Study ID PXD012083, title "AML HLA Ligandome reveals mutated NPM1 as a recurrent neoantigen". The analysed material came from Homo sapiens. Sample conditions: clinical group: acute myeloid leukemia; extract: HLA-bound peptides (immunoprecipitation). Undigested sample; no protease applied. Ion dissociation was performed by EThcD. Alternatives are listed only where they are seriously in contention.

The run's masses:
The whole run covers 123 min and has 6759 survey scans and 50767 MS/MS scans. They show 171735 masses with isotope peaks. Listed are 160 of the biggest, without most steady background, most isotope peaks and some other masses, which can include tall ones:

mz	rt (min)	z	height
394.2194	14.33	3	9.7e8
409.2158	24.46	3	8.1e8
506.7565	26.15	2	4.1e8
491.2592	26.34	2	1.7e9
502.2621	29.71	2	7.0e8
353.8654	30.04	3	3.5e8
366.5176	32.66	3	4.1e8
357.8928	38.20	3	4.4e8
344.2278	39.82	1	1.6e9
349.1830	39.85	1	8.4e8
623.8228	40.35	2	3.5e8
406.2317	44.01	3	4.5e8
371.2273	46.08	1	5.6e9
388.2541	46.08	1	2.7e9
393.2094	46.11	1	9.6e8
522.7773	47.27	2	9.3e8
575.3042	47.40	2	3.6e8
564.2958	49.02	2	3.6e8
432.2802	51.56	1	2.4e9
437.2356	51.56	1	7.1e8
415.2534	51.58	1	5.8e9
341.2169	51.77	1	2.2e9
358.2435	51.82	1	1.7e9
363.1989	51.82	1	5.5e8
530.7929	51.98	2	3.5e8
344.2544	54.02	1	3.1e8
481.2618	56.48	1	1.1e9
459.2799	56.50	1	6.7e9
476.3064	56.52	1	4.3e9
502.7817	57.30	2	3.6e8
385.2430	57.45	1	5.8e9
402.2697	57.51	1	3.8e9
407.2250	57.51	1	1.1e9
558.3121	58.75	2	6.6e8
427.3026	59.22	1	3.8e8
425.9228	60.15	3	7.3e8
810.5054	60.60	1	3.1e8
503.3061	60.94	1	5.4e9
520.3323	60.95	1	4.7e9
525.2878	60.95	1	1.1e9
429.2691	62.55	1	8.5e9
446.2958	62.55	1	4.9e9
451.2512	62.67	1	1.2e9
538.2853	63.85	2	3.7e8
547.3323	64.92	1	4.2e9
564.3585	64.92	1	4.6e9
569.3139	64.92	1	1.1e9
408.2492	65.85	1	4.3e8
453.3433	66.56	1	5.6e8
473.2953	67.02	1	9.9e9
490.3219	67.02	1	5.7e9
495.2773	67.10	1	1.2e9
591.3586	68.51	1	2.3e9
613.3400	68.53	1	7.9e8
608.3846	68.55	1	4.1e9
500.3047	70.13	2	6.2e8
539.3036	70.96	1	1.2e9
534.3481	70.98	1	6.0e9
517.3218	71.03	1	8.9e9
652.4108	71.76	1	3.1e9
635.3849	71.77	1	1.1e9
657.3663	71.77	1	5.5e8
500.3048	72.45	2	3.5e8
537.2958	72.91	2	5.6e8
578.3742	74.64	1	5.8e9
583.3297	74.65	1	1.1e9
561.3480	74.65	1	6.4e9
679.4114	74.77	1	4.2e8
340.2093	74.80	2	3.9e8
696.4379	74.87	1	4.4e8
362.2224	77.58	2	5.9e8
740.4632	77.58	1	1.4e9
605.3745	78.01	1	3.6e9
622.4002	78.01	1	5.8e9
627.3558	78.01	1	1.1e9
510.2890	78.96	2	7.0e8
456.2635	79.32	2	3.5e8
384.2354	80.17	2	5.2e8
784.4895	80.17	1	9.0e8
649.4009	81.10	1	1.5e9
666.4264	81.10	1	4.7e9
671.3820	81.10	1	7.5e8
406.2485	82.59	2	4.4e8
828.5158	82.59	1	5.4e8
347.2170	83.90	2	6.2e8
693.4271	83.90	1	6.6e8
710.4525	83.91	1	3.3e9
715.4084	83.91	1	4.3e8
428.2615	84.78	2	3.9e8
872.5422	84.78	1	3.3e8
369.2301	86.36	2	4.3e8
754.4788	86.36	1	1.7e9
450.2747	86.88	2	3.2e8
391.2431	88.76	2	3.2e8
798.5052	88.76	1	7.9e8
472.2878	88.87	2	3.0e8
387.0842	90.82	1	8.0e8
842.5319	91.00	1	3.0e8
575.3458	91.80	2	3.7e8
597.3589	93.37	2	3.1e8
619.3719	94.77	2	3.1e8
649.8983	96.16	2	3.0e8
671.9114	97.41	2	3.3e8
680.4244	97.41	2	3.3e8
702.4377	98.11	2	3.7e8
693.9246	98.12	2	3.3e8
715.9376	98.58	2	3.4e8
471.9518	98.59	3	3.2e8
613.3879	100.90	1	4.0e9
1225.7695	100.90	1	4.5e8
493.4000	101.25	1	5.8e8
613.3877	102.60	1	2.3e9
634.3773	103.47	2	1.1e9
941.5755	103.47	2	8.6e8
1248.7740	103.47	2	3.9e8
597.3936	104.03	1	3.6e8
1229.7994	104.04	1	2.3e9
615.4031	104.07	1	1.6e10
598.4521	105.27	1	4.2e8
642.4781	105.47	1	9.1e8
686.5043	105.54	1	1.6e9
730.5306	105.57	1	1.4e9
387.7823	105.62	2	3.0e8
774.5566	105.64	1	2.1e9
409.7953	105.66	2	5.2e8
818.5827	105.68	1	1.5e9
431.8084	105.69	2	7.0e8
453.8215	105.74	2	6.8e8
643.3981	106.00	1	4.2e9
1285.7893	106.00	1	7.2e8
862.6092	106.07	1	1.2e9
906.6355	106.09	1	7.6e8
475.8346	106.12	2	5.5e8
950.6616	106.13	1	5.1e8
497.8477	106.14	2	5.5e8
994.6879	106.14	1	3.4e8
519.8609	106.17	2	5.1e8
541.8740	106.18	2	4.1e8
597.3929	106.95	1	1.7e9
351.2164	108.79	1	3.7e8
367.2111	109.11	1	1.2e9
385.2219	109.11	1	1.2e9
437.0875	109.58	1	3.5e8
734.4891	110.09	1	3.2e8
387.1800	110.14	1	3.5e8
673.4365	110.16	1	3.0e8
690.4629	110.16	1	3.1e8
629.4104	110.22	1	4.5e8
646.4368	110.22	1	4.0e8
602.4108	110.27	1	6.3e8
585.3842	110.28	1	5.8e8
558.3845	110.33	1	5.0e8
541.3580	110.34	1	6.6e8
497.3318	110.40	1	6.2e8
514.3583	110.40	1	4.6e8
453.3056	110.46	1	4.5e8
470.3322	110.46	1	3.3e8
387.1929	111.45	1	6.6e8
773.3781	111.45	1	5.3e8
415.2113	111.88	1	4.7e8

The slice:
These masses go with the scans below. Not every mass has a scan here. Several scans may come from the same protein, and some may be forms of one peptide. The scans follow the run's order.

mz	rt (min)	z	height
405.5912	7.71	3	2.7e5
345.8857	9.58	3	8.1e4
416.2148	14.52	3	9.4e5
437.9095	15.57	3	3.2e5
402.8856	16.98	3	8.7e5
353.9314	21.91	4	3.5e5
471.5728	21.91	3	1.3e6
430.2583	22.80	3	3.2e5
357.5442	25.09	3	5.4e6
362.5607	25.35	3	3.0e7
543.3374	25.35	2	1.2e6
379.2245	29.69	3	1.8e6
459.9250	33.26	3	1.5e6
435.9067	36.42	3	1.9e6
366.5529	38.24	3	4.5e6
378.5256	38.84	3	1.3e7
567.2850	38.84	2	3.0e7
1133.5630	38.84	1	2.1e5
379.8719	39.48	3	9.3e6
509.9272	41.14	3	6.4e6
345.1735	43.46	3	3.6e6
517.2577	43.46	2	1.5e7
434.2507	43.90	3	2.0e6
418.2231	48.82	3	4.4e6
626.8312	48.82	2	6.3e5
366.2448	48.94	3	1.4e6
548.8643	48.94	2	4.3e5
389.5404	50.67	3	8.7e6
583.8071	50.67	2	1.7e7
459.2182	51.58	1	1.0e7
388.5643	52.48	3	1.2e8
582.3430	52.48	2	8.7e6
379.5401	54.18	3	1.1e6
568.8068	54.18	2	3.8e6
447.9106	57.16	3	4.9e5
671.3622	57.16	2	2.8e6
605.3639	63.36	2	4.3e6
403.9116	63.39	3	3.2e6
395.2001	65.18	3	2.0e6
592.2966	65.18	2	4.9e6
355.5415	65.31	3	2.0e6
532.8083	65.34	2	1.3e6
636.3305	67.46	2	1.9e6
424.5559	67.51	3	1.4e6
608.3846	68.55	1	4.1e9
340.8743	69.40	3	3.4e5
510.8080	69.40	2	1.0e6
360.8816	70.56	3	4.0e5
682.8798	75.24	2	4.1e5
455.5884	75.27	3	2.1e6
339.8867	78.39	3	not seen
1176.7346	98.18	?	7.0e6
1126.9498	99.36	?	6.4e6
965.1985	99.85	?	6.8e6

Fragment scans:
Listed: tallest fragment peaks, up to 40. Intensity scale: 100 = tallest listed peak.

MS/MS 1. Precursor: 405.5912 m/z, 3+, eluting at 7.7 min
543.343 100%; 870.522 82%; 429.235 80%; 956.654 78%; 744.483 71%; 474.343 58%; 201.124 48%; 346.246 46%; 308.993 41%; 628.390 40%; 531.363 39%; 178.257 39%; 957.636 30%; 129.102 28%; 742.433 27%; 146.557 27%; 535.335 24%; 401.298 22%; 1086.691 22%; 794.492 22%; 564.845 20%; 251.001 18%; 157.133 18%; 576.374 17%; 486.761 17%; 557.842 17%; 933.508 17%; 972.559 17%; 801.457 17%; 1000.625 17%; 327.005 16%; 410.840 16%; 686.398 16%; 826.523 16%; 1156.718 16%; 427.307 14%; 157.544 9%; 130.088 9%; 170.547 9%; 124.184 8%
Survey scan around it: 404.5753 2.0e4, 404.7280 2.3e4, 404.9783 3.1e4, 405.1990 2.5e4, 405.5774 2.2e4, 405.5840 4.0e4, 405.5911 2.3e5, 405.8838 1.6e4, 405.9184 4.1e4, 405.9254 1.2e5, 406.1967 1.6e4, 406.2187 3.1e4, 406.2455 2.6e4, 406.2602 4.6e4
Interpretation: SLKKGGRLVEK
Confidence: very high
Peaks accounted for: 129.10 y1-H2O, 130.09 y1-NH3, 201.12 b2, 346.25 c3, 474.34 c4, 531.36 c5, 543.34 c10(2+), 628.39 z5, 742.43 z7, 744.48 c7, 870.52 z8

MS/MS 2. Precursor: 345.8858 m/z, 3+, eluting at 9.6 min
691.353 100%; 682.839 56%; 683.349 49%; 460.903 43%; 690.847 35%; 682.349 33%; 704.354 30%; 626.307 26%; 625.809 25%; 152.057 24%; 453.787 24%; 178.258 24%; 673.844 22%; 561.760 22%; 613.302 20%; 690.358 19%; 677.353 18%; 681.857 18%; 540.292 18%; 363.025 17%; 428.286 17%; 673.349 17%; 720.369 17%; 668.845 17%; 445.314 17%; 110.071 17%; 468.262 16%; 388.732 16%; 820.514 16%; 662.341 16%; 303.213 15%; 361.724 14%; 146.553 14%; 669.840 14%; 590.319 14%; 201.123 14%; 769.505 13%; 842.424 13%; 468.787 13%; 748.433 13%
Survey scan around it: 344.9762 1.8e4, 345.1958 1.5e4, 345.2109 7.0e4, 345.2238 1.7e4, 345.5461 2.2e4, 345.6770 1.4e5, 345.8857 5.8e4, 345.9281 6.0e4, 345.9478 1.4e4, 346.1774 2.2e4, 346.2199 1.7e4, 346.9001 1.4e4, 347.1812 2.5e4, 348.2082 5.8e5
Interpretation: VTLPKGRHK
Confidence: high
Peaks accounted for: 110.07 Imm-H, 201.12 b2, 361.72 y6(2+), 428.29 c4, 453.79 c8(2+), 468.79 y8(2+), 769.51 c7, 820.51 z7+H

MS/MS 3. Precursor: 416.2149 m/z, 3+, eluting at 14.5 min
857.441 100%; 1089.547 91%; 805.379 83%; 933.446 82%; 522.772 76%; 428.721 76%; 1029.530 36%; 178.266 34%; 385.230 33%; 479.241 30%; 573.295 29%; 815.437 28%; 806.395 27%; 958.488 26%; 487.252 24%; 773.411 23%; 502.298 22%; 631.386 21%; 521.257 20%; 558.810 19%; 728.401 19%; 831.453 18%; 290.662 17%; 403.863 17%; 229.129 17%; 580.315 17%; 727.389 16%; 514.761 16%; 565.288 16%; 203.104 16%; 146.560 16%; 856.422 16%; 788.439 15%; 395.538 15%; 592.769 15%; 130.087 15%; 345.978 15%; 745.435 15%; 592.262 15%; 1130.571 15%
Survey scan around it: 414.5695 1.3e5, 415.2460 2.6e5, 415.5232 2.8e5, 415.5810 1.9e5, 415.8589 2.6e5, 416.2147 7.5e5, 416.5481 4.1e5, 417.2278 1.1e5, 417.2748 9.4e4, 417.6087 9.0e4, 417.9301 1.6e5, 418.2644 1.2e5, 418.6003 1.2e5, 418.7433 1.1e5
Interpretation: TTATEFHQRR
Confidence: very high
Peaks accounted for: 203.10 b2, 290.66 z4(2+), 428.72 z6(2+), 479.24 z7(2+), 487.25 y7(2+), 514.76 z8(2+), 521.26 c5, 522.77 y8(2+), 565.29 z9(2+), 573.30 y9(2+), 580.32 z4, 727.39 z5, 728.40 z5+H, 805.38 c7, 856.42 z6, 857.44 z6+H, 933.45 c8, 958.49 z7+H, 1029.53 z8+H, 1089.55 c9, 1130.57 z9+H

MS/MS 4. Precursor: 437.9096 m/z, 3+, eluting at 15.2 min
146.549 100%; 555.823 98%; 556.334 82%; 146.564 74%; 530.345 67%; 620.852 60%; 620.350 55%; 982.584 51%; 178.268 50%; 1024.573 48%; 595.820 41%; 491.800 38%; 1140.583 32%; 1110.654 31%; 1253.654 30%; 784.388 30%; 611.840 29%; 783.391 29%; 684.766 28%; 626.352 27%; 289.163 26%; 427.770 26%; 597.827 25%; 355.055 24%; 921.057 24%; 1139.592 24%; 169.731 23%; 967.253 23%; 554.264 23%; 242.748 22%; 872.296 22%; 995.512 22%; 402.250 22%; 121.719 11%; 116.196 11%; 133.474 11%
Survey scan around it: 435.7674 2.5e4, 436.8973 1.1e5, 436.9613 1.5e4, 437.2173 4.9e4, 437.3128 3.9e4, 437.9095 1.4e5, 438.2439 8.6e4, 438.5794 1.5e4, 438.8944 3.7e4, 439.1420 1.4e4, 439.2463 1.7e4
Interpretation: RDLKRPAQQEA
Confidence: very high
Peaks accounted for: 289.16 c2, 402.25 c3, 427.77 c7(2+), 491.80 c8(2+), 530.35 c4, 555.82 c9(2+), 611.84 b10(2+), 620.35 c10(2+), 620.85 c10(2+) iso1, 783.39 z7, 982.58 c8, 1024.57 z9, 1110.65 c9, 1139.59 z10

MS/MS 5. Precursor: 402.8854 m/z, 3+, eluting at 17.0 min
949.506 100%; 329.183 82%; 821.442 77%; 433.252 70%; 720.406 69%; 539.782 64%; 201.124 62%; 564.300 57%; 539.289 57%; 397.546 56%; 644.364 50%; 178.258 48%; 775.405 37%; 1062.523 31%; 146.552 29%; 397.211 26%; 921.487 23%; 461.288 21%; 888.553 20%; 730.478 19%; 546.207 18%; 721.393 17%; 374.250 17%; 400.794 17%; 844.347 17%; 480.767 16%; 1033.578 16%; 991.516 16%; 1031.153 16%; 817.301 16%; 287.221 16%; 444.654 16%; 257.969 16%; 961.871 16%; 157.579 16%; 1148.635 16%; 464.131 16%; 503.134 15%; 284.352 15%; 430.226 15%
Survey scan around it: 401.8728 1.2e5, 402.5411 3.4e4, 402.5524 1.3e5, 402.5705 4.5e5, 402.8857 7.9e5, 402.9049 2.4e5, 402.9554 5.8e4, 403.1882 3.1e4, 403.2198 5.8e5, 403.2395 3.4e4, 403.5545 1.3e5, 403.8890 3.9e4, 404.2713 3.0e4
Interpretation: KTWMRTQQK
Confidence: very high
Peaks accounted for: 397.21 precursor-NH3(3+), 433.25 c3, 539.29 c8(2+), 539.78 y8(2+), 564.30 c4, 644.36 z5, 720.41 c5, 775.41 z6, 821.44 c6, 949.51 c7, 1062.52 z8

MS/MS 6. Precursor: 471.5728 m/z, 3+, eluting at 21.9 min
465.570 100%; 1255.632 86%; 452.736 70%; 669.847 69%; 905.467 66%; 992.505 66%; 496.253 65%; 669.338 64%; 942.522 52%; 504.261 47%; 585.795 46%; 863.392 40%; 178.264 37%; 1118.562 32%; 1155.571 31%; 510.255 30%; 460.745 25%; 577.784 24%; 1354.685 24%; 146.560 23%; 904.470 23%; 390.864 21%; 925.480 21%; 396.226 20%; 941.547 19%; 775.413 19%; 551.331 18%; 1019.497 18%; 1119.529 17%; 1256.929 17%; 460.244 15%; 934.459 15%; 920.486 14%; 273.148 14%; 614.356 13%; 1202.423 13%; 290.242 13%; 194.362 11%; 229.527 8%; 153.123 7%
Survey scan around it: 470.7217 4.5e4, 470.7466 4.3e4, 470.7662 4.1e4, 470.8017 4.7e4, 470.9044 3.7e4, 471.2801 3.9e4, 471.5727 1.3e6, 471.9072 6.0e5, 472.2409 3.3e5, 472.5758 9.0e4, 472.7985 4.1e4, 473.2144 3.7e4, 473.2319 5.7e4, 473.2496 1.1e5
Interpretation: EIYSESHRVHR
Confidence: very high
Peaks accounted for: 390.86 y9(3+), 396.23 y6(2+), 452.74 z7(2+), 460.75 y7(2+), 465.57 precursor-H2O(3+), 496.25 z8(2+), 504.26 y8(2+), 510.26 c4, 551.33 z4, 577.78 z9(2+), 585.80 y9(2+), 775.41 z6, 863.39 c7, 904.47 z7, 920.49 y7, 992.51 z8+H, 1019.50 c8, 1118.56 c9, 1155.57 z9+H, 1255.63 c10

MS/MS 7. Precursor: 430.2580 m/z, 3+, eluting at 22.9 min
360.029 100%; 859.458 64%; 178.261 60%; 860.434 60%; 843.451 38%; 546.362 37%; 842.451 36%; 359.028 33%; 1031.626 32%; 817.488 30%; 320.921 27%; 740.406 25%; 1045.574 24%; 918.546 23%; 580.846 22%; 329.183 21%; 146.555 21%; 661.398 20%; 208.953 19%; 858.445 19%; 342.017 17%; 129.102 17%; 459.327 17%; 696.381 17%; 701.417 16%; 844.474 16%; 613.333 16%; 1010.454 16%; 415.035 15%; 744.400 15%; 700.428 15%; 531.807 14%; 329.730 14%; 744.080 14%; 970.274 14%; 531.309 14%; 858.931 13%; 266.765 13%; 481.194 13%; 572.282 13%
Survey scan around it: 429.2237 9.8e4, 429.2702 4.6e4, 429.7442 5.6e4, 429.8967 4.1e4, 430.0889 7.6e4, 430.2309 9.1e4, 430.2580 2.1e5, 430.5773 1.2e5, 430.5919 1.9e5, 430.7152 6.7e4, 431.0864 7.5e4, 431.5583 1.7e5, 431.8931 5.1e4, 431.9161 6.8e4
Interpretation: KVLTSDRTLQK
Confidence: very high
Peaks accounted for: 129.10 y1-H2O, 459.33 c4, 531.31 y9(2+), 531.81 y9(2+) iso1, 546.36 c5, 580.85 y10(2+), 661.40 c6, 744.40 z6, 817.49 c7, 918.55 c8, 1031.63 c9, 1045.57 z9

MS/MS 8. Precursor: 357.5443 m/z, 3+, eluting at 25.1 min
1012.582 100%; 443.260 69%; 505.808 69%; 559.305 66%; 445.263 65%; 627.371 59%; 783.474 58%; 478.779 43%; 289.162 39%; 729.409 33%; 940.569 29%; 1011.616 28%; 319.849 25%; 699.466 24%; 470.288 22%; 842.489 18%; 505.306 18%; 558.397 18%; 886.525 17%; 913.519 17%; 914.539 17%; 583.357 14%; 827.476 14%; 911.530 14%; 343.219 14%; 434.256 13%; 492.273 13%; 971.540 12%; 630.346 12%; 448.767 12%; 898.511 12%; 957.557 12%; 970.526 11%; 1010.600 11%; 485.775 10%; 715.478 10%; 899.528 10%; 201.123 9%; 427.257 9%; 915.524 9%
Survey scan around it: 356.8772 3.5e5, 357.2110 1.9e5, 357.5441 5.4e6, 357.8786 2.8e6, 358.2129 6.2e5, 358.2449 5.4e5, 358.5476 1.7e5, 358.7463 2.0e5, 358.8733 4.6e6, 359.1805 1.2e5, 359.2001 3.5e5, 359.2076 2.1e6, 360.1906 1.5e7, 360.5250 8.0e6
Interpretation: DRRNAVRAL
Confidence: very high
Peaks accounted for: 289.16 c2, 343.22 z3, 443.26 c7(2+), 445.26 c3, 470.29 z8(2+), 478.78 c8(2+), 559.31 c4, 627.37 z6, 630.35 c5, 729.41 c6, 783.47 z7

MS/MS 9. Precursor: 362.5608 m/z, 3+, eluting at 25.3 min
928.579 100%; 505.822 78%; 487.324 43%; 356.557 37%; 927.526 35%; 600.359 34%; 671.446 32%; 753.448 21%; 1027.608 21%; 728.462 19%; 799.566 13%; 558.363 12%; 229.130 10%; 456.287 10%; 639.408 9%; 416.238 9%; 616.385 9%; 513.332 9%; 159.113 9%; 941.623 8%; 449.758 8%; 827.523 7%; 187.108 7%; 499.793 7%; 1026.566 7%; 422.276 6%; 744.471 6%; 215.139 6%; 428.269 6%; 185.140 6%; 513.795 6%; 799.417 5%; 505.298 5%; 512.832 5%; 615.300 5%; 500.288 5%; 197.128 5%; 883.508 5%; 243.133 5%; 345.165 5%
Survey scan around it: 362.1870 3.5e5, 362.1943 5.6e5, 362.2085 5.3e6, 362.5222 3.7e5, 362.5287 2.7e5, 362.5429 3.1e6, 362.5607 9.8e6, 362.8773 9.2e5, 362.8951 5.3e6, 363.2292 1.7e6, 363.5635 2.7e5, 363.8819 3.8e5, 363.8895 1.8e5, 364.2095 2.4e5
Interpretation: EIVKAIKER
Confidence: very high
Peaks accounted for: 215.14 a2, 243.13 b2, 356.56 precursor-H2O(3+), 416.24 z3, 422.28 y7(2+), 456.29 b8(2+), 487.32 c4, 558.36 c5, 600.36 z5, 616.39 y5, 671.45 c6, 728.46 z6, 744.47 y6, 827.52 z7, 928.58 c8

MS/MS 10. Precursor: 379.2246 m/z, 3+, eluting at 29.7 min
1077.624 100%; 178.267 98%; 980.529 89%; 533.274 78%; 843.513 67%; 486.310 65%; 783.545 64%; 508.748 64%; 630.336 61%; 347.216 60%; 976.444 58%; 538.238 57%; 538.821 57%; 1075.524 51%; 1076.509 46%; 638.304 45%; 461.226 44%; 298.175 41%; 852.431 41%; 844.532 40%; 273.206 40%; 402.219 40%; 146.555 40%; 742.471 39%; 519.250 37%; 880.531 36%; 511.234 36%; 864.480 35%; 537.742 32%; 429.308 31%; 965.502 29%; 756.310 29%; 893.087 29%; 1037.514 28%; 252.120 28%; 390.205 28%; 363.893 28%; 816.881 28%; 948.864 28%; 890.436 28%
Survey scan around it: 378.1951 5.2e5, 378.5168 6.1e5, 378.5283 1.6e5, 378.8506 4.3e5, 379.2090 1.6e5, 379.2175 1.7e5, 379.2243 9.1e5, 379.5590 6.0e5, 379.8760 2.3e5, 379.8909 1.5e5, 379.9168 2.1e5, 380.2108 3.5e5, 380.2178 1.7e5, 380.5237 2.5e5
Interpretation: RVRDVVTKY
Confidence: high
Peaks accounted for: 273.21 c2, 429.31 c3, 486.31 c8(2+), 742.47 c6, 843.51 c7, 864.48 z7

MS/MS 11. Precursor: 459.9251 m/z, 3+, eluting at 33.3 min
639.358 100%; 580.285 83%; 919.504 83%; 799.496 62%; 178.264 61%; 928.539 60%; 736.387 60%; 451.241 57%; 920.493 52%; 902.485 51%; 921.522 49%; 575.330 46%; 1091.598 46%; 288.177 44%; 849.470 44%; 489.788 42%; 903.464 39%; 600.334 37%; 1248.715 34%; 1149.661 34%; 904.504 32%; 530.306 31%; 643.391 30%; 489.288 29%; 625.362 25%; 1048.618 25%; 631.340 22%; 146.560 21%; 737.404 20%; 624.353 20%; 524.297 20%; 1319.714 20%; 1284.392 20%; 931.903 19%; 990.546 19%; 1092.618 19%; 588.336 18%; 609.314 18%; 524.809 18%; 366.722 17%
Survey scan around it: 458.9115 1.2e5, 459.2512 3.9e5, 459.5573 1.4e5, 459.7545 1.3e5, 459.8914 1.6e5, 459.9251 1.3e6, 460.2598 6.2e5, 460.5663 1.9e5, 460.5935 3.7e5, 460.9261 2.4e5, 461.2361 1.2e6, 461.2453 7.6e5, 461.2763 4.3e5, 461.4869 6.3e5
Interpretation: NRYERLKATQV
Confidence: very high
Peaks accounted for: 288.18 c2, 451.24 c3, 489.29 c7(2+), 524.81 c8(2+), 530.31 z5, 575.33 c9(2+), 580.29 c4, 624.35 z10(2+), 639.36 c10(2+), 643.39 z6, 736.39 c5, 799.50 z7, 849.47 c6, 928.54 z8, 1091.60 z9, 1149.66 c9, 1248.72 z10+H

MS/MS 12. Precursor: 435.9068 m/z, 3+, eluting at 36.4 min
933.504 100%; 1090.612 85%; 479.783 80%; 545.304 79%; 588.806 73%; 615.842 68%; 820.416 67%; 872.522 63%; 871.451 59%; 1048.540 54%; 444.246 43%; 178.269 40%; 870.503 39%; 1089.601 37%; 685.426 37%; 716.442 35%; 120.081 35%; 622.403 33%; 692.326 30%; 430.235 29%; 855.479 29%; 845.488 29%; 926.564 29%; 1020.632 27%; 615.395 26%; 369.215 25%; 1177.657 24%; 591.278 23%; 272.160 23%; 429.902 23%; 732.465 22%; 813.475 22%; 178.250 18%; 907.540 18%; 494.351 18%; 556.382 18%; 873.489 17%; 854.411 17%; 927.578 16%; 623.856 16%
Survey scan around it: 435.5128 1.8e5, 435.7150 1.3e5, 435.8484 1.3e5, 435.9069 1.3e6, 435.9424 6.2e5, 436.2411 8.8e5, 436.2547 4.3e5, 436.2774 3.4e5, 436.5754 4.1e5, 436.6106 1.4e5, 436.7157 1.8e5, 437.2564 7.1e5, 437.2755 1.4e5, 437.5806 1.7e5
Interpretation: EAFPETKLDKK
Confidence: very high
Peaks accounted for: 120.08 Imm-F, 369.22 y9(3+), 429.90 precursor-H2O(3+), 430.24 precursor-NH3(3+), 479.78 y8(2+), 545.30 z9(2+), 588.81 c10(2+), 591.28 c5, 615.40 z5, 692.33 c6, 716.44 z6, 732.47 y6, 820.42 c7, 845.49 z7, 933.50 c8, 1048.54 c9, 1089.60 z9, 1090.61 z9+H

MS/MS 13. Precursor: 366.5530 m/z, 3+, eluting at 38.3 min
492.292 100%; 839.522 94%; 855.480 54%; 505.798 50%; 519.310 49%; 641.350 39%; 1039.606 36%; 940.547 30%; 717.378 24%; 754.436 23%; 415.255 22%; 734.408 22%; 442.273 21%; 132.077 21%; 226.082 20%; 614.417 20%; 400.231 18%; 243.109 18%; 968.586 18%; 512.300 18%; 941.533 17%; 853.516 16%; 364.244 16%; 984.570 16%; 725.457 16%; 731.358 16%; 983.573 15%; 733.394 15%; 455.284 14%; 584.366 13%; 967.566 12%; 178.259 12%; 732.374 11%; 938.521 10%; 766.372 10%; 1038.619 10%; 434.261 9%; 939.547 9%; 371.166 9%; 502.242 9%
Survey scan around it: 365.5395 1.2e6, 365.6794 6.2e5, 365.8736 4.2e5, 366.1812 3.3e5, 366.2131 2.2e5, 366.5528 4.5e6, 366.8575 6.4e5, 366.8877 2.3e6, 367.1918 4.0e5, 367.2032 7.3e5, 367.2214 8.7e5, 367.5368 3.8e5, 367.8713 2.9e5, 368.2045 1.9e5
Interpretation: NQQPRLTKL
Confidence: very high
Peaks accounted for: 132.08 c1, 226.08 b2-NH3, 243.11 b2, 364.24 y6(2+), 371.17 b3, 492.29 c8(2+), 614.42 z5, 641.35 c5, 754.44 c6, 839.52 z7, 855.48 c7, 968.59 z8+H, 983.57 c8, 984.57 c8 iso1

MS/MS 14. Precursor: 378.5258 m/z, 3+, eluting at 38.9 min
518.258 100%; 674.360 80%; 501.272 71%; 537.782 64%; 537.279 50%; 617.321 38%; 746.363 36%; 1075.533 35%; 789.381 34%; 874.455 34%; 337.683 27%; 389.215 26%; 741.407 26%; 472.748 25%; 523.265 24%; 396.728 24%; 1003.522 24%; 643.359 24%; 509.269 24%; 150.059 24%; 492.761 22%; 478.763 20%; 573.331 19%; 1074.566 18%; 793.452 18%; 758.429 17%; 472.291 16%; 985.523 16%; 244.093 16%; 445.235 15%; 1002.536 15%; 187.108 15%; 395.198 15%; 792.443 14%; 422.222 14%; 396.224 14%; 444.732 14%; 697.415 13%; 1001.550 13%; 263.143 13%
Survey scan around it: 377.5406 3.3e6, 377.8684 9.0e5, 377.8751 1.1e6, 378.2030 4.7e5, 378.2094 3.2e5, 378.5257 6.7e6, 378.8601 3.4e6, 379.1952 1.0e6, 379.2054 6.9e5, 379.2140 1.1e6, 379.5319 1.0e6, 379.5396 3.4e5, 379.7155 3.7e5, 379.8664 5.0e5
Interpretation: DQKERDVIM
Confidence: very high
Peaks accounted for: 150.06 y1, 244.09 b2, 263.14 y2, 337.68 c5(2+), 389.22 c3, 395.20 c6(2+), 444.73 c7(2+), 445.24 c7(2+) iso1, 492.76 b8(2+), 501.27 c8(2+), 518.26 c4, 617.32 z5, 674.36 c5, 746.36 z6, 789.38 c6, 874.46 z7, 1001.55 c8, 1003.52 z8+H

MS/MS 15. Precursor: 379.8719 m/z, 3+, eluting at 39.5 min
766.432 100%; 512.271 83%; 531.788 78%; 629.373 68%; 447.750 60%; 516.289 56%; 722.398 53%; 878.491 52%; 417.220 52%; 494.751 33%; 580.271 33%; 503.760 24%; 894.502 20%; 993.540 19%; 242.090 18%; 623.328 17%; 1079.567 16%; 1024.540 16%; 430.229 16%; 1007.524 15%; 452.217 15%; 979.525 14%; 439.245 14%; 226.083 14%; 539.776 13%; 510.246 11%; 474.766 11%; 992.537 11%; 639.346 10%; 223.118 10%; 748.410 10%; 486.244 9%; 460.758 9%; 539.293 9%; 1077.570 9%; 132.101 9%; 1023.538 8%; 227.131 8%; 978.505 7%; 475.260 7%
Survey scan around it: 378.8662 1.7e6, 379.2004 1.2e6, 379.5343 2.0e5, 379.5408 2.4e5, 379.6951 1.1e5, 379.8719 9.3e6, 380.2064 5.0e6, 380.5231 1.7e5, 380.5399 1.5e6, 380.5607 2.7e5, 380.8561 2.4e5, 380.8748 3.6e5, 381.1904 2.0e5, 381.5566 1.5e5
Interpretation: ENRVLHQEL
Confidence: very high
Peaks accounted for: 132.10 y1, 226.08 b2-H2O, 417.22 c3, 430.23 b7-H2O(2+), 439.25 y7-NH3(2+), 447.75 c7(2+), 494.75 b8-H2O(2+), 503.76 b8(2+), 510.25 z4, 512.27 c8(2+), 516.29 c4, 623.33 z5, 629.37 c5, 639.35 y5, 722.40 z6, 766.43 c6, 878.49 z7, 894.50 y7, 992.54 z8, 1023.54 c8

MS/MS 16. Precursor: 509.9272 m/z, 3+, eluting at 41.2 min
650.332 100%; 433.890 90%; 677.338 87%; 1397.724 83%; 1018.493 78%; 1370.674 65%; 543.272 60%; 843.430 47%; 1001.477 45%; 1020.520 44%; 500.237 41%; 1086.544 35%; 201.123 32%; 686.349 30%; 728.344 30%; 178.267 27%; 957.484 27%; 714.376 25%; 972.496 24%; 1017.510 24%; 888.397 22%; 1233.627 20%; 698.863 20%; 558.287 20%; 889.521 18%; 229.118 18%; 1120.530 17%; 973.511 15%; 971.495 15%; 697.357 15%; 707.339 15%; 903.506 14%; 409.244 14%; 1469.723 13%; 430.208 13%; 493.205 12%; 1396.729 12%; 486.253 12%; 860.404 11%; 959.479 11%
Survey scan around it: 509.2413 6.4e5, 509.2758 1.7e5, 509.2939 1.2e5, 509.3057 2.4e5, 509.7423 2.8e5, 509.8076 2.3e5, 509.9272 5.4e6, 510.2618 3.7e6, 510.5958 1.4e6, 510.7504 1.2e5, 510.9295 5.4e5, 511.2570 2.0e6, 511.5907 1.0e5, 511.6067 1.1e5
Interpretation: DLPTNRENYIHR
Confidence: very high
Peaks accounted for: 201.12 a2, 229.12 b2, 409.24 z3, 433.89 y10(3+), 486.25 z7(2+), 543.27 z8(2+), 558.29 c5, 650.33 y10(2+), 677.34 b11(2+), 686.35 z5, 697.36 b6, 698.86 z11(2+), 714.38 c6, 843.43 c7, 957.48 c8, 971.50 z7, 972.50 z7+H, 1086.54 z8+H, 1120.53 c9, 1233.63 c10, 1370.67 c11, 1396.73 z11, 1397.72 z11+H

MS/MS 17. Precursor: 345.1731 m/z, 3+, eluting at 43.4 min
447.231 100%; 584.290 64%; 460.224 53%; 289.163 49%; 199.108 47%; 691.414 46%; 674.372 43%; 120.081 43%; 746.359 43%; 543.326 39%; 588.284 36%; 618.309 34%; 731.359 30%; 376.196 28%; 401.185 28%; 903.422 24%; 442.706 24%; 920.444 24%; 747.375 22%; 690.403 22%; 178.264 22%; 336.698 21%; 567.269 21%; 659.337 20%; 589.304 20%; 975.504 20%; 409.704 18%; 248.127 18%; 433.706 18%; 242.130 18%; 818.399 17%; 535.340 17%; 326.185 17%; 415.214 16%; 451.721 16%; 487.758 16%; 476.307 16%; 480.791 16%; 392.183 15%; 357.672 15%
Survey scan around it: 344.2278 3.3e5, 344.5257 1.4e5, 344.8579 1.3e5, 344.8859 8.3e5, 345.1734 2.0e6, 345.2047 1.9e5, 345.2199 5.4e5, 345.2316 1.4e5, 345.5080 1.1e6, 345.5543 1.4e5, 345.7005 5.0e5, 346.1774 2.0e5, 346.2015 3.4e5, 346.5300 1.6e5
Interpretation: DRSAHFSTL
Confidence: very high
Peaks accounted for: 120.08 Imm-F, 289.16 c2, 357.67 b6(2+), 376.20 c3, 392.18 b7-H2O(2+), 401.19 b7(2+), 409.70 c7(2+), 442.71 b8-H2O(2+), 447.23 c4, 460.22 c8(2+), 567.27 b5, 584.29 c5, 588.28 z5, 659.34 z6, 731.36 c6, 746.36 z7, 818.40 c7

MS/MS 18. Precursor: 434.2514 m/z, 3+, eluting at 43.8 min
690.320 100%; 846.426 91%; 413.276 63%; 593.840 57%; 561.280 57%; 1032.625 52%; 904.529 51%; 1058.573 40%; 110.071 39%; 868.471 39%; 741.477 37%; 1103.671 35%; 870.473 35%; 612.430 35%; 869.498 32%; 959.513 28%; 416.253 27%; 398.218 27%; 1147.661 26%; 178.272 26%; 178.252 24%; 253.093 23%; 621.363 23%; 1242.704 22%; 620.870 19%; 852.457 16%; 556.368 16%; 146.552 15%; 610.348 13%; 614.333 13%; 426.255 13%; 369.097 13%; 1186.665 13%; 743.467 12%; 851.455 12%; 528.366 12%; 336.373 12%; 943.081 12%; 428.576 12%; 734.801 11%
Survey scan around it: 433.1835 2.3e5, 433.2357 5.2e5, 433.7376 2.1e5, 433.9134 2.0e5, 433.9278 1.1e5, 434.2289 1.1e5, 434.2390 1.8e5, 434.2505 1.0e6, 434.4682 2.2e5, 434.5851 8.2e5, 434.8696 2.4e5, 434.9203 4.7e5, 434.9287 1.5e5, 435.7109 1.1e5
Interpretation: HDKYERLVKL
Confidence: very high
Peaks accounted for: 110.07 Imm-H, 253.09 b2, 398.22 c3, 428.58 precursor-NH3(3+), 561.28 c4, 593.84 c9(2+), 612.43 z5, 690.32 c5, 741.48 z6, 846.43 c6, 904.53 z7, 959.51 c7, 1032.63 z8, 1058.57 c8, 1147.66 z9, 1186.67 c9

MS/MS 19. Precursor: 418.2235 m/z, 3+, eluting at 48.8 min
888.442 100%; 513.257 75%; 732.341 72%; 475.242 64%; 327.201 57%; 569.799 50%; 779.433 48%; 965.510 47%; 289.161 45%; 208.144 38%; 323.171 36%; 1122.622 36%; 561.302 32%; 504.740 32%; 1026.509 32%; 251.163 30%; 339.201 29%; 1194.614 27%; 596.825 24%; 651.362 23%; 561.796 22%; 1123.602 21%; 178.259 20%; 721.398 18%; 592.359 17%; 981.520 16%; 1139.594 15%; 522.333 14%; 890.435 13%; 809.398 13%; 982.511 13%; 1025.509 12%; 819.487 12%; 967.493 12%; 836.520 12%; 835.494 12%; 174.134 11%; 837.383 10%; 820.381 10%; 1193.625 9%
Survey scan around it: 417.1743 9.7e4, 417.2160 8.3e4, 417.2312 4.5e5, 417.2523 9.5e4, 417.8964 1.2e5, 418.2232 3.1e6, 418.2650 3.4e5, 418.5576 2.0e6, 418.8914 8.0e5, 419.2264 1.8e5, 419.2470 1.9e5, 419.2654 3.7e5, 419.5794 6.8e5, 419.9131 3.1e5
Interpretation: DRWQERHIL
Confidence: very high
Peaks accounted for: 289.16 c2, 475.24 c3, 504.74 b7(2+), 513.26 c7(2+), 522.33 z4, 561.30 z8(2+), 569.80 c8(2+), 651.36 z5, 732.34 c5, 779.43 z6, 888.44 c6, 965.51 z7, 981.52 y7, 1025.51 c7, 1122.62 z8+H

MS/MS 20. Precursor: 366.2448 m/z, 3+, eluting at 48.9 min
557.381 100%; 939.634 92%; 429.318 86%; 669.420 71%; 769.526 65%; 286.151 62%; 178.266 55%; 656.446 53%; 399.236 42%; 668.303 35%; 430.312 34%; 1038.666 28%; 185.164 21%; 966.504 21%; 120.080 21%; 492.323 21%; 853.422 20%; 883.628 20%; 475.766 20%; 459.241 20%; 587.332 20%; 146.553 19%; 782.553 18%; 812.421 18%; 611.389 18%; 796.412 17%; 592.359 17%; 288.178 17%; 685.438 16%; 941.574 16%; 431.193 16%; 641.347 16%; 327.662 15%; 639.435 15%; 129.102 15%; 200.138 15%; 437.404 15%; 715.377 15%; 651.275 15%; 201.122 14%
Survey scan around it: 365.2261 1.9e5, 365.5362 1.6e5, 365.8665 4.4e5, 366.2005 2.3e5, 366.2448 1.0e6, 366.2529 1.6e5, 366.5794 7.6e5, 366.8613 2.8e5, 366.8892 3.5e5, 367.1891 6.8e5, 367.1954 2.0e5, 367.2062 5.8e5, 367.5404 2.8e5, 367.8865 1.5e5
Interpretation: IVAKQVLLGR
Confidence: very high
Peaks accounted for: 185.16 a2, 200.14 internal AK, 429.32 c4, 492.32 y9(2+), 557.38 y5, 656.45 c6, 669.42 z6, 685.44 y6, 769.53 c7, 939.63 c9

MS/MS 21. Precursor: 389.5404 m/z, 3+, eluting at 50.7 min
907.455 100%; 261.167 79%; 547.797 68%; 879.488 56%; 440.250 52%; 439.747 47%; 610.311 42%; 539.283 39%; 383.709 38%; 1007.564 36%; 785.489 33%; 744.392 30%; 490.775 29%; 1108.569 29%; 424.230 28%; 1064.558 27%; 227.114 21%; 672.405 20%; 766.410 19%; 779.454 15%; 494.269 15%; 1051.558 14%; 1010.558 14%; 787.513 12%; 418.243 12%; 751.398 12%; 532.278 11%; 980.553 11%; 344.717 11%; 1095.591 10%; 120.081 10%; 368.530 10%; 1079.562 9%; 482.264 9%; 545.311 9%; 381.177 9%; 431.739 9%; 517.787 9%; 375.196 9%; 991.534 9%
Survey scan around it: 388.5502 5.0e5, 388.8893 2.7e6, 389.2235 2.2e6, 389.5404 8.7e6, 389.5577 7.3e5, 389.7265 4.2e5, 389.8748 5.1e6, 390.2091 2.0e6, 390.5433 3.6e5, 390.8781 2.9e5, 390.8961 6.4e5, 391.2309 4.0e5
Interpretation: SRYWRITNA
Confidence: very high
Peaks accounted for: 227.11 b2-NH3, 261.17 c2, 375.20 b5(2+), 383.71 c5(2+), 424.23 c3, 431.74 b6(2+), 440.25 c6(2+), 482.26 b7(2+), 490.78 c7(2+), 532.28 z8(2+), 539.28 b8(2+), 547.80 c8(2+), 610.31 c4, 744.39 z6, 766.41 c5, 879.49 c6, 907.46 z7, 1064.56 z8+H

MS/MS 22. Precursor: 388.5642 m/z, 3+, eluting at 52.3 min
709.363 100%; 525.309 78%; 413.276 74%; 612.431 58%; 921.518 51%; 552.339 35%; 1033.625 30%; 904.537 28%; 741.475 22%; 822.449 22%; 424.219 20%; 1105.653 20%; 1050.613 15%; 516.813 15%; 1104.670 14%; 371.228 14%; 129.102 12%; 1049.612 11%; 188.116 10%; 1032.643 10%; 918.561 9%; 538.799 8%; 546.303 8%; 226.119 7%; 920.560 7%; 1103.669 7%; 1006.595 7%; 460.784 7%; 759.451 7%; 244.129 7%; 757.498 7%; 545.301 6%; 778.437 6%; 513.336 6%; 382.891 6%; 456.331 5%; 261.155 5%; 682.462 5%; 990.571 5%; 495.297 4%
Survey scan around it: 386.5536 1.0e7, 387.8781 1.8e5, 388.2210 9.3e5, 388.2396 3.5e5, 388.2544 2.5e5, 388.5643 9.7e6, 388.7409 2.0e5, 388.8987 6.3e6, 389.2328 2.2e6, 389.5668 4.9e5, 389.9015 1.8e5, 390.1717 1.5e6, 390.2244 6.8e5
Against scan 18, the neutral mass is about 137.06 Da lighter. Recurring here: that scan's z5, z6, z7 and z8. Shifted by that mass: scan 18's c3 to 261.16 (c2 here), c4 to 424.22 (c3 here), c6 to 709.36 (c5 here), c7 to 822.45 (c6 here), c8 to 921.52 (c7 here).
Interpretation: DKYERLVKL
Confidence: very high
Peaks accounted for: 226.12 b2-H2O, 244.13 b2, 261.16 c2, 382.89 precursor-NH3(3+), 424.22 c3, 456.33 z4, 460.78 y7(2+), 525.31 c8(2+), 612.43 z5, 709.36 c5, 741.48 z6, 757.50 y6, 822.45 c6, 904.54 z7, 920.56 y7, 921.52 c7, 1032.64 z8, 1049.61 c8

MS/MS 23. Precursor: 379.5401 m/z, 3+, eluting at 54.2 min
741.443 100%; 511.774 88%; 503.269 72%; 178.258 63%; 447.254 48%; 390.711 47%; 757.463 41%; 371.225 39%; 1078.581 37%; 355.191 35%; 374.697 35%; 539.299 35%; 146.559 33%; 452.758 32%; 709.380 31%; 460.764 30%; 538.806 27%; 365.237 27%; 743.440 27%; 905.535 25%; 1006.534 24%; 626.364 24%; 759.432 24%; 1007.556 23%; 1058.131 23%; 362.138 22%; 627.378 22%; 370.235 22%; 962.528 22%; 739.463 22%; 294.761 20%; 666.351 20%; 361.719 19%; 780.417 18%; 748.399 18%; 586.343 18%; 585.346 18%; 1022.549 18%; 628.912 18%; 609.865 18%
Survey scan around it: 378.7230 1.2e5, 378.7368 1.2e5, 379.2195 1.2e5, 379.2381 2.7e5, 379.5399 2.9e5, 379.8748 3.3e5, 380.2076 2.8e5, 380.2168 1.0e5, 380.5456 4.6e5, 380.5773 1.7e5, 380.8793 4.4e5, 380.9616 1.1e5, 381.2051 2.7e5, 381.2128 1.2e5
Interpretation: DTYRRAIEL
Confidence: very high
Peaks accounted for: 355.19 c5(2+), 362.14 b3-H2O, 370.24 y6-H2O(2+), 371.23 z6(2+), 390.71 c6(2+), 447.25 c7(2+), 452.76 z7(2+), 460.76 y7(2+), 511.77 c8(2+), 585.35 z5, 709.38 c5, 739.46 y6-H2O, 741.44 z6, 757.46 y6, 780.42 c6, 1022.55 c8

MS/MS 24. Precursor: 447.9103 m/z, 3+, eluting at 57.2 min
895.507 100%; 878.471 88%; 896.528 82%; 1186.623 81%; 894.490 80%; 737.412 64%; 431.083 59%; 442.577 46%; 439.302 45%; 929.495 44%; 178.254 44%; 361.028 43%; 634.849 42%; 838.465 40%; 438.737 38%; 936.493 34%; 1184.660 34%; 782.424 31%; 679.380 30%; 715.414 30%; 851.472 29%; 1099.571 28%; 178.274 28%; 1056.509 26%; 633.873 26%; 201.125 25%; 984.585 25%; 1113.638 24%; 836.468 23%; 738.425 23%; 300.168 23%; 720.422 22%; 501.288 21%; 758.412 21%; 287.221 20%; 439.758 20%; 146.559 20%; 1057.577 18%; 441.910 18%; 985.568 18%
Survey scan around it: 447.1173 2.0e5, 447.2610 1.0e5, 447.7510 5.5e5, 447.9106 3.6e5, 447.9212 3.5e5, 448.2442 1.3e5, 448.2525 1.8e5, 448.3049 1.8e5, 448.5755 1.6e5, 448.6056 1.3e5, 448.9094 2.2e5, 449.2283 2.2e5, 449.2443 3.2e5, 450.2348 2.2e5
Interpretation: RIFANTESYLK
Confidence: high
Peaks accounted for: 287.22 c2, 441.91 precursor-H2O(3+), 720.42 c6, 936.49 c8, 1056.51 z9, 1099.57 c9

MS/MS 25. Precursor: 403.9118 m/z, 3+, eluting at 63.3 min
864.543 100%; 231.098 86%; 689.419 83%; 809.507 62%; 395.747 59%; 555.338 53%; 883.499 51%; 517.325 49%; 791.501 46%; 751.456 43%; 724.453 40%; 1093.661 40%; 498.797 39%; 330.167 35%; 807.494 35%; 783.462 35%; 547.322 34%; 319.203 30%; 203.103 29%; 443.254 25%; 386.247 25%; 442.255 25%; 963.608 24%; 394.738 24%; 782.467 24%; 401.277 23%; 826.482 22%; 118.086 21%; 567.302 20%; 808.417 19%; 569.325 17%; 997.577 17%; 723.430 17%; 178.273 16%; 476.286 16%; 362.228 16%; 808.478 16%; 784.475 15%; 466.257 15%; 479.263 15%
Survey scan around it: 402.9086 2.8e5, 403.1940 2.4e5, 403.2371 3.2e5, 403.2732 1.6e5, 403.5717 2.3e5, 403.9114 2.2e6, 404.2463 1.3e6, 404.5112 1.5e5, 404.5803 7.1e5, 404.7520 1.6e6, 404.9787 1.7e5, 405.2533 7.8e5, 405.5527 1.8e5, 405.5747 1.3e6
Interpretation: TEVLKTHGLLV
Confidence: very high
Peaks accounted for: 118.09 y1, 203.10 a2, 231.10 b2, 330.17 b3, 401.28 y4, 442.26 c8(2+), 443.25 b4, 498.80 c9(2+), 555.34 c10(2+), 689.42 c6, 751.46 z7, 826.48 c7, 864.54 z8, 883.50 c8, 963.61 z9, 1093.66 z10+H

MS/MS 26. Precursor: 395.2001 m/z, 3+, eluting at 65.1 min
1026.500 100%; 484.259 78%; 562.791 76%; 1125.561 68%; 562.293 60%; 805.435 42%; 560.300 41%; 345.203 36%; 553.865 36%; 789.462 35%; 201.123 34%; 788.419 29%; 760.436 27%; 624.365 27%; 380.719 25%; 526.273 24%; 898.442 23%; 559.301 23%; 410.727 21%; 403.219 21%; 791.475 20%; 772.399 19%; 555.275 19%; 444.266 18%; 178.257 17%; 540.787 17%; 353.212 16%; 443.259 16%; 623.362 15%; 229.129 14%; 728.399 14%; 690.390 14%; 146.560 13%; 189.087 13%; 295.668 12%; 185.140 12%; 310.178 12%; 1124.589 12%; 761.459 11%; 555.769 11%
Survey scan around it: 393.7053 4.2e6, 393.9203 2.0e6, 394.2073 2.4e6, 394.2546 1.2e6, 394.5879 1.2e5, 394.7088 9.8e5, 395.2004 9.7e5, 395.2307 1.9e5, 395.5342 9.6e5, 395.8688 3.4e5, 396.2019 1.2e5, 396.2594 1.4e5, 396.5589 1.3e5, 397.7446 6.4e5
Interpretation: DTFDVFRQR
Confidence: very high
Peaks accounted for: 189.09 a2, 295.67 z4(2+), 345.20 z5(2+), 353.21 y5(2+), 410.73 y6(2+), 443.26 z3, 444.27 z3+H, 484.26 y7(2+), 526.27 y8-NH3(2+), 805.44 z6+H, 898.44 c7, 1026.50 c8

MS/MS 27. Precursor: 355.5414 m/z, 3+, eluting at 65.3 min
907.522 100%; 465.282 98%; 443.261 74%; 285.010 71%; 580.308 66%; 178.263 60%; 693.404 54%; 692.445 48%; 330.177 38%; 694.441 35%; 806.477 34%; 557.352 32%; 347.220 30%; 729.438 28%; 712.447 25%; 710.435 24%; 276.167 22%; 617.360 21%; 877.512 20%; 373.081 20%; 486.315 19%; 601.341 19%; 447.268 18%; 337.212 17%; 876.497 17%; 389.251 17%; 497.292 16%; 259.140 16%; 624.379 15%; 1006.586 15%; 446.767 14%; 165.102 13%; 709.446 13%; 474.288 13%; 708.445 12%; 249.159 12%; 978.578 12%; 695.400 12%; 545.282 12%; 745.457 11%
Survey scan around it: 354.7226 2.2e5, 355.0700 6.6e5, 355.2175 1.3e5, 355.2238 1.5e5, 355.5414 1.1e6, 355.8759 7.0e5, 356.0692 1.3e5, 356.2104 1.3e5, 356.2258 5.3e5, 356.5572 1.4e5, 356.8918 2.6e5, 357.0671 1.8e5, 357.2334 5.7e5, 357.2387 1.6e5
Interpretation: ATFKDLLTR
Confidence: very high
Peaks accounted for: 249.16 y6(3+), 259.14 y2-NH3, 276.17 y2, 330.18 b6-NH3(2+), 389.25 y3, 446.77 y7(2+), 465.28 c4, 486.32 z4, 497.29 y8(2+), 580.31 c5, 601.34 z5, 617.36 y5, 693.40 c6, 729.44 z6, 745.46 y6, 806.48 c7, 876.50 z7, 877.51 z7+H, 907.52 c8

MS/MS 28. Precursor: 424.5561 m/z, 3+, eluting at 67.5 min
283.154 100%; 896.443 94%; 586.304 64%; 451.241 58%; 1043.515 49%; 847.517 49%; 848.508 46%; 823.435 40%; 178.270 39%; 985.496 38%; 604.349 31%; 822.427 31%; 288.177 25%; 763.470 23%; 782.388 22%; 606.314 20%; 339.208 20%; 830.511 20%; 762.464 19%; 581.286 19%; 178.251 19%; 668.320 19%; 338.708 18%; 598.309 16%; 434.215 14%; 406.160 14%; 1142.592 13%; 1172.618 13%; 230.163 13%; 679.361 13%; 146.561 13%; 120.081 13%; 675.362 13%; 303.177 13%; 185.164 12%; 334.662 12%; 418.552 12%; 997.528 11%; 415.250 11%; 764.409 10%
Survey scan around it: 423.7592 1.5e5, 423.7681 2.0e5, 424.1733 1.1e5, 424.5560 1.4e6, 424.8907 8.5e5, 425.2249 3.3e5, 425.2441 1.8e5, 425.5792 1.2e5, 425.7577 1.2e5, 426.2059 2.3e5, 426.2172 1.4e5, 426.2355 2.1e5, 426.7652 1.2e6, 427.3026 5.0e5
Interpretation: NRYFSPNFKV
Confidence: very high
Peaks accounted for: 120.08 Imm-F, 230.16 z2, 288.18 c2, 334.66 b5(2+), 418.55 precursor-H2O(3+), 434.22 b3, 451.24 c3, 581.29 b4, 586.30 c9(2+), 598.31 c4, 604.35 y5, 668.32 b5, 675.36 z6, 782.39 c6, 822.43 z7, 823.44 z7+H, 896.44 c7, 985.50 z8, 1043.52 c8

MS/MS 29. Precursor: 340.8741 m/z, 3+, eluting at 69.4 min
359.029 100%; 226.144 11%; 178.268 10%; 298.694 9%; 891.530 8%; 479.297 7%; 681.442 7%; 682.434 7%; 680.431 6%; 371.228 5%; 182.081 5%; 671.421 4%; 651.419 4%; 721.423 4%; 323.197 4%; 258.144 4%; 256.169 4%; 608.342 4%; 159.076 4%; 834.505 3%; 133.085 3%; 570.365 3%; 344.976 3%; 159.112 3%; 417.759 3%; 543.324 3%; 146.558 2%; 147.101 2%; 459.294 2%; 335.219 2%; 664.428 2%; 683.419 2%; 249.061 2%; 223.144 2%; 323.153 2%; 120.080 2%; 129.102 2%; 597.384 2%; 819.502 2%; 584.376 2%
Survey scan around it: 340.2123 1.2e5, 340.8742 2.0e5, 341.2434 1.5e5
Interpretation: SVFKELLGK
Confidence: very high
Peaks accounted for: 120.08 Imm-F, 129.10 y1-H2O, 159.11 y3(2+), 335.22 y6-H2O(2+), 417.76 y7(2+), 479.30 c4, 543.32 z5, 608.34 c5, 671.42 z6, 721.42 c6, 834.51 y7, 891.53 c8

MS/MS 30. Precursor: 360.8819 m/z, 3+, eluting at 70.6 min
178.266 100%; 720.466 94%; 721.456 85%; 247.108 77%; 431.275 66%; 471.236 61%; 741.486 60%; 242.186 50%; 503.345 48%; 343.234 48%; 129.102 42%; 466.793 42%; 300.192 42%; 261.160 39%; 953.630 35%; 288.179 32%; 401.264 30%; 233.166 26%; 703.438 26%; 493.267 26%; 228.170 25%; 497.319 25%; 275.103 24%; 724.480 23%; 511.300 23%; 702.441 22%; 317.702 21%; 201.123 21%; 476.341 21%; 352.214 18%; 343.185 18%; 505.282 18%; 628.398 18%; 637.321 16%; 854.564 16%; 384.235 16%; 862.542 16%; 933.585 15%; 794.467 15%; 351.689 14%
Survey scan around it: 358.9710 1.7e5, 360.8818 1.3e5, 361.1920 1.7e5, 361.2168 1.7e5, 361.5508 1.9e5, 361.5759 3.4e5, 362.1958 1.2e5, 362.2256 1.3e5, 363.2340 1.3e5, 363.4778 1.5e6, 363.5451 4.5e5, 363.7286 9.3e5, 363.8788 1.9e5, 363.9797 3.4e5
Interpretation: NRLLLPHAF
Confidence: very high
Peaks accounted for: 288.18 c2, 384.24 b3, 401.26 c3, 431.28 c7(2+), 466.79 c8(2+), 471.24 y4, 497.32 b4, 724.48 c6, 794.47 z7

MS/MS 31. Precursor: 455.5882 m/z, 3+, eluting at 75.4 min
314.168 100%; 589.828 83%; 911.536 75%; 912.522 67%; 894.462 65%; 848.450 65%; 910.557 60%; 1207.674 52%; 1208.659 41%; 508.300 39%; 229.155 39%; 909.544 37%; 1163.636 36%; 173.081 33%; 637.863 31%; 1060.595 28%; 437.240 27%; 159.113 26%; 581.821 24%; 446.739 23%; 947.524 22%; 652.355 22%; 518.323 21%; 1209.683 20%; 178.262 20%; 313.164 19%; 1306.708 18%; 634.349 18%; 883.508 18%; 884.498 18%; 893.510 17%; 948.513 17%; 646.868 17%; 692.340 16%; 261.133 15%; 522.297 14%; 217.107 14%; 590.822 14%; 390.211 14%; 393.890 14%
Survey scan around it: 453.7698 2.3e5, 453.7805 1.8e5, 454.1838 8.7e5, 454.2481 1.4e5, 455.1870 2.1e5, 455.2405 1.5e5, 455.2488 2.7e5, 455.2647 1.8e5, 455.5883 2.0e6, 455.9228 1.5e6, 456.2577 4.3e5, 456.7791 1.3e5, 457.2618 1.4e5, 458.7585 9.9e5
Interpretation: SVYPMPRVIFR
Confidence: very high
Peaks accounted for: 159.11 a2, 508.30 y8(2+), 518.32 z4, 522.30 b9(2+), 581.82 z9(2+), 589.83 y9(2+), 692.34 c6, 848.45 c7, 947.52 c8, 1060.60 c9, 1207.67 c10

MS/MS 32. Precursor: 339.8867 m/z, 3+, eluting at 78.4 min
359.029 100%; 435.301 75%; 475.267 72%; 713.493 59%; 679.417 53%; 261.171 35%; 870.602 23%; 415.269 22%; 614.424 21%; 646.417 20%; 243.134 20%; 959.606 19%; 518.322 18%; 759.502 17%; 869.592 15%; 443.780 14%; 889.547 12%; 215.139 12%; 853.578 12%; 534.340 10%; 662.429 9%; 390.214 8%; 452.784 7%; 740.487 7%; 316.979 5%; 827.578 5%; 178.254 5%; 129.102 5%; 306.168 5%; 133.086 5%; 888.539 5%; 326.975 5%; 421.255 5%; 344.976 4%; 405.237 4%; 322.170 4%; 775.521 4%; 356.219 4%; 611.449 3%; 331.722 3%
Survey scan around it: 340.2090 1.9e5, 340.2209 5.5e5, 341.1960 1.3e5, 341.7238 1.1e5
Interpretation: IELKLVRF
Confidence: very high
Peaks accounted for: 215.14 a2, 243.13 b2, 306.17 z2, 331.72 y5(2+), 356.22 b3, 405.24 z3, 421.26 y3, 435.30 c7(2+), 443.78 y7-H2O(2+), 452.78 y7(2+), 518.32 z4, 534.34 y4, 614.42 c5, 646.42 z5, 662.43 y5, 713.49 c6, 759.50 z6, 775.52 y6, 869.59 c7, 888.54 z7, 889.55 z7+H

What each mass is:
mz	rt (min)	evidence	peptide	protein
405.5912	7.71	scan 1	SLKKGGRLVEK	ARHGAP4
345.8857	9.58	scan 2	VTLPKGRHK	RFC2
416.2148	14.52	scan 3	TTATEFHQRR	RAD51
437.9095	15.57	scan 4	RDLKRPAQQEA	CAB39
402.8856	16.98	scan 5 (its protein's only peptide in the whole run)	KTWMRTQQK	GFER (rests on one peptide)
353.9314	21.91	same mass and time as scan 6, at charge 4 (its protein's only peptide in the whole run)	EIYSESHRVHR	RCC1L (rests on one peptide)
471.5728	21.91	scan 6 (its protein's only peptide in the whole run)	EIYSESHRVHR	RCC1L (rests on one peptide)
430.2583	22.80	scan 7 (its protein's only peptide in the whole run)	KVLTSDRTLQK	ORC2 (rests on one peptide)
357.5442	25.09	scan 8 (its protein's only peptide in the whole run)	DRRNAVRAL	USO1 (rests on one peptide)
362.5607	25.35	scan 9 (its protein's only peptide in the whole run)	EIVKAIKER	ACTR1A (rests on one peptide)
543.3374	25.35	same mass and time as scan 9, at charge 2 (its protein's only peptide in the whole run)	EIVKAIKER	ACTR1A (rests on one peptide)
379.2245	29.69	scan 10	RVRDVVTKY	TRAP1
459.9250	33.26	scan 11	NRYERLKATQV	GSN
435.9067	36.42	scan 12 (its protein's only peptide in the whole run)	EAFPETKLDKK	ATP5PD (rests on one peptide)
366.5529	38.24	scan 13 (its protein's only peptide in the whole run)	NQQPRLTKL	GPBP1 (rests on one peptide)
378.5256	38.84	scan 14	DQKERDVIM	EIF4A1 (or a close relative)
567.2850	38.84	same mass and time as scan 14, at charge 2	DQKERDVIM	EIF4A1 (or a close relative)
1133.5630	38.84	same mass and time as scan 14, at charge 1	DQKERDVIM	EIF4A1 (or a close relative)
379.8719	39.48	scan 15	ENRVLHQEL	AMOTL1
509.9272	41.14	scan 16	DLPTNRENYIHR	EIF4A1 (or a close relative)
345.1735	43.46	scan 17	DRSAHFSTL	OGT
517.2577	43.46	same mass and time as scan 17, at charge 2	DRSAHFSTL	OGT
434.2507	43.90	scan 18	HDKYERLVKL	TSNAX
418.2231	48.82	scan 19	DRWQERHIL	NCBP1
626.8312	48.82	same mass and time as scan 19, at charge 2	DRWQERHIL	NCBP1
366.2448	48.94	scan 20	IVAKQVLLGR	RPL13A
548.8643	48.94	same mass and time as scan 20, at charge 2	IVAKQVLLGR	RPL13A
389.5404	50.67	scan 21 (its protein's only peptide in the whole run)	SRYWRITNA	FBXO3 (rests on one peptide)
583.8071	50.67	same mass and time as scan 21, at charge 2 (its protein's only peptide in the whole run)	SRYWRITNA	FBXO3 (rests on one peptide)
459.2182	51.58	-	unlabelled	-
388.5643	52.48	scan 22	DKYERLVKL	TSNAX
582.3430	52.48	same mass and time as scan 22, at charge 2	DKYERLVKL	TSNAX
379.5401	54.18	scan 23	DTYRRAIEL	OGT
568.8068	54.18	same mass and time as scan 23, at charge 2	DTYRRAIEL	OGT
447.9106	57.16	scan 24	RIFANTESYLK	NCBP1
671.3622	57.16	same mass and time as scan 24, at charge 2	RIFANTESYLK	NCBP1
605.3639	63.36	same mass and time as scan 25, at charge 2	TEVLKTHGLLV	RPL13A
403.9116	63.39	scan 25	TEVLKTHGLLV	RPL13A
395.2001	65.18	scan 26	DTFDVFRQR	SUGP2
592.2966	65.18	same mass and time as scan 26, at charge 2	DTFDVFRQR	SUGP2
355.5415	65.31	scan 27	ATFKDLLTR	CAB39 (or a close relative)
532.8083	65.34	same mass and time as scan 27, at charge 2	ATFKDLLTR	CAB39 (or a close relative)
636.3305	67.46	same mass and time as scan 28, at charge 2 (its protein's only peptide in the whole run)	NRYFSPNFKV	PTEN (rests on one peptide)
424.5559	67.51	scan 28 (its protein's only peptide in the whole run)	NRYFSPNFKV	PTEN (rests on one peptide)
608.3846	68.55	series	likely a PEG-type polymer or detergent, one of a series 44.026 Da apart in neutral mass	-
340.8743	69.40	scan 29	SVFKELLGK	ARHGAP4
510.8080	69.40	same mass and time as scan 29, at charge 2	SVFKELLGK	ARHGAP4
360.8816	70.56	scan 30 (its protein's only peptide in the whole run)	NRLLLPHAF	PRCC (rests on one peptide)
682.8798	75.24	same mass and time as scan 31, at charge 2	SVYPMPRVIFR	NCBP1
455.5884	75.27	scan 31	SVYPMPRVIFR	NCBP1
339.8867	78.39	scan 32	IELKLVRF	HAT1
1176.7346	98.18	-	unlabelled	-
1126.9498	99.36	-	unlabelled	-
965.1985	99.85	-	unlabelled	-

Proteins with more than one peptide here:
- Scans 1 and 29: 2 peptides of Rho GTPase-activating protein 4 (ARHGAP4, P98171). These scans cover residues 217-227 and 877-885 of its 946 residues.
- Scans 4 and 27: 2 peptides of Calcium-binding protein 39 (CAB39, Q9Y376). These scans cover residues 186-194 and 331-341 of its 341 residues. 1 of the peptides could also come from a close relative.
- Scans 14 and 16: 2 peptides of Eukaryotic initiation factor 4A-I (EIF4A1, P60842). These scans cover residues 307-315 and 348-359 of its 406 residues. Each could also come from a close relative.
- Scans 17 and 23: 2 peptides of UDP-N-acetylglucosamine--peptide N-acetylglucosaminyltransferase 110 kDa subunit (OGT, O15294). These scans cover residues 72-80 and 280-288 of its 1046 residues.
- Scans 18 and 22: 2 peptides of Translin-associated protein X (TSNAX, Q99598). These scans cover residues 50-59 of its 290 residues.
- Scans 19, 24 and 31: 3 peptides of Nuclear cap-binding protein subunit 1 (NCBP1, Q09161). These scans cover residues 194-204, 242-250 and 280-290 of its 790 residues.
- Scans 20 and 25: 2 peptides of Large ribosomal subunit protein uL13 (RPL13A, P40429). These scans cover residues 22-31 and 193-203 of its 203 residues.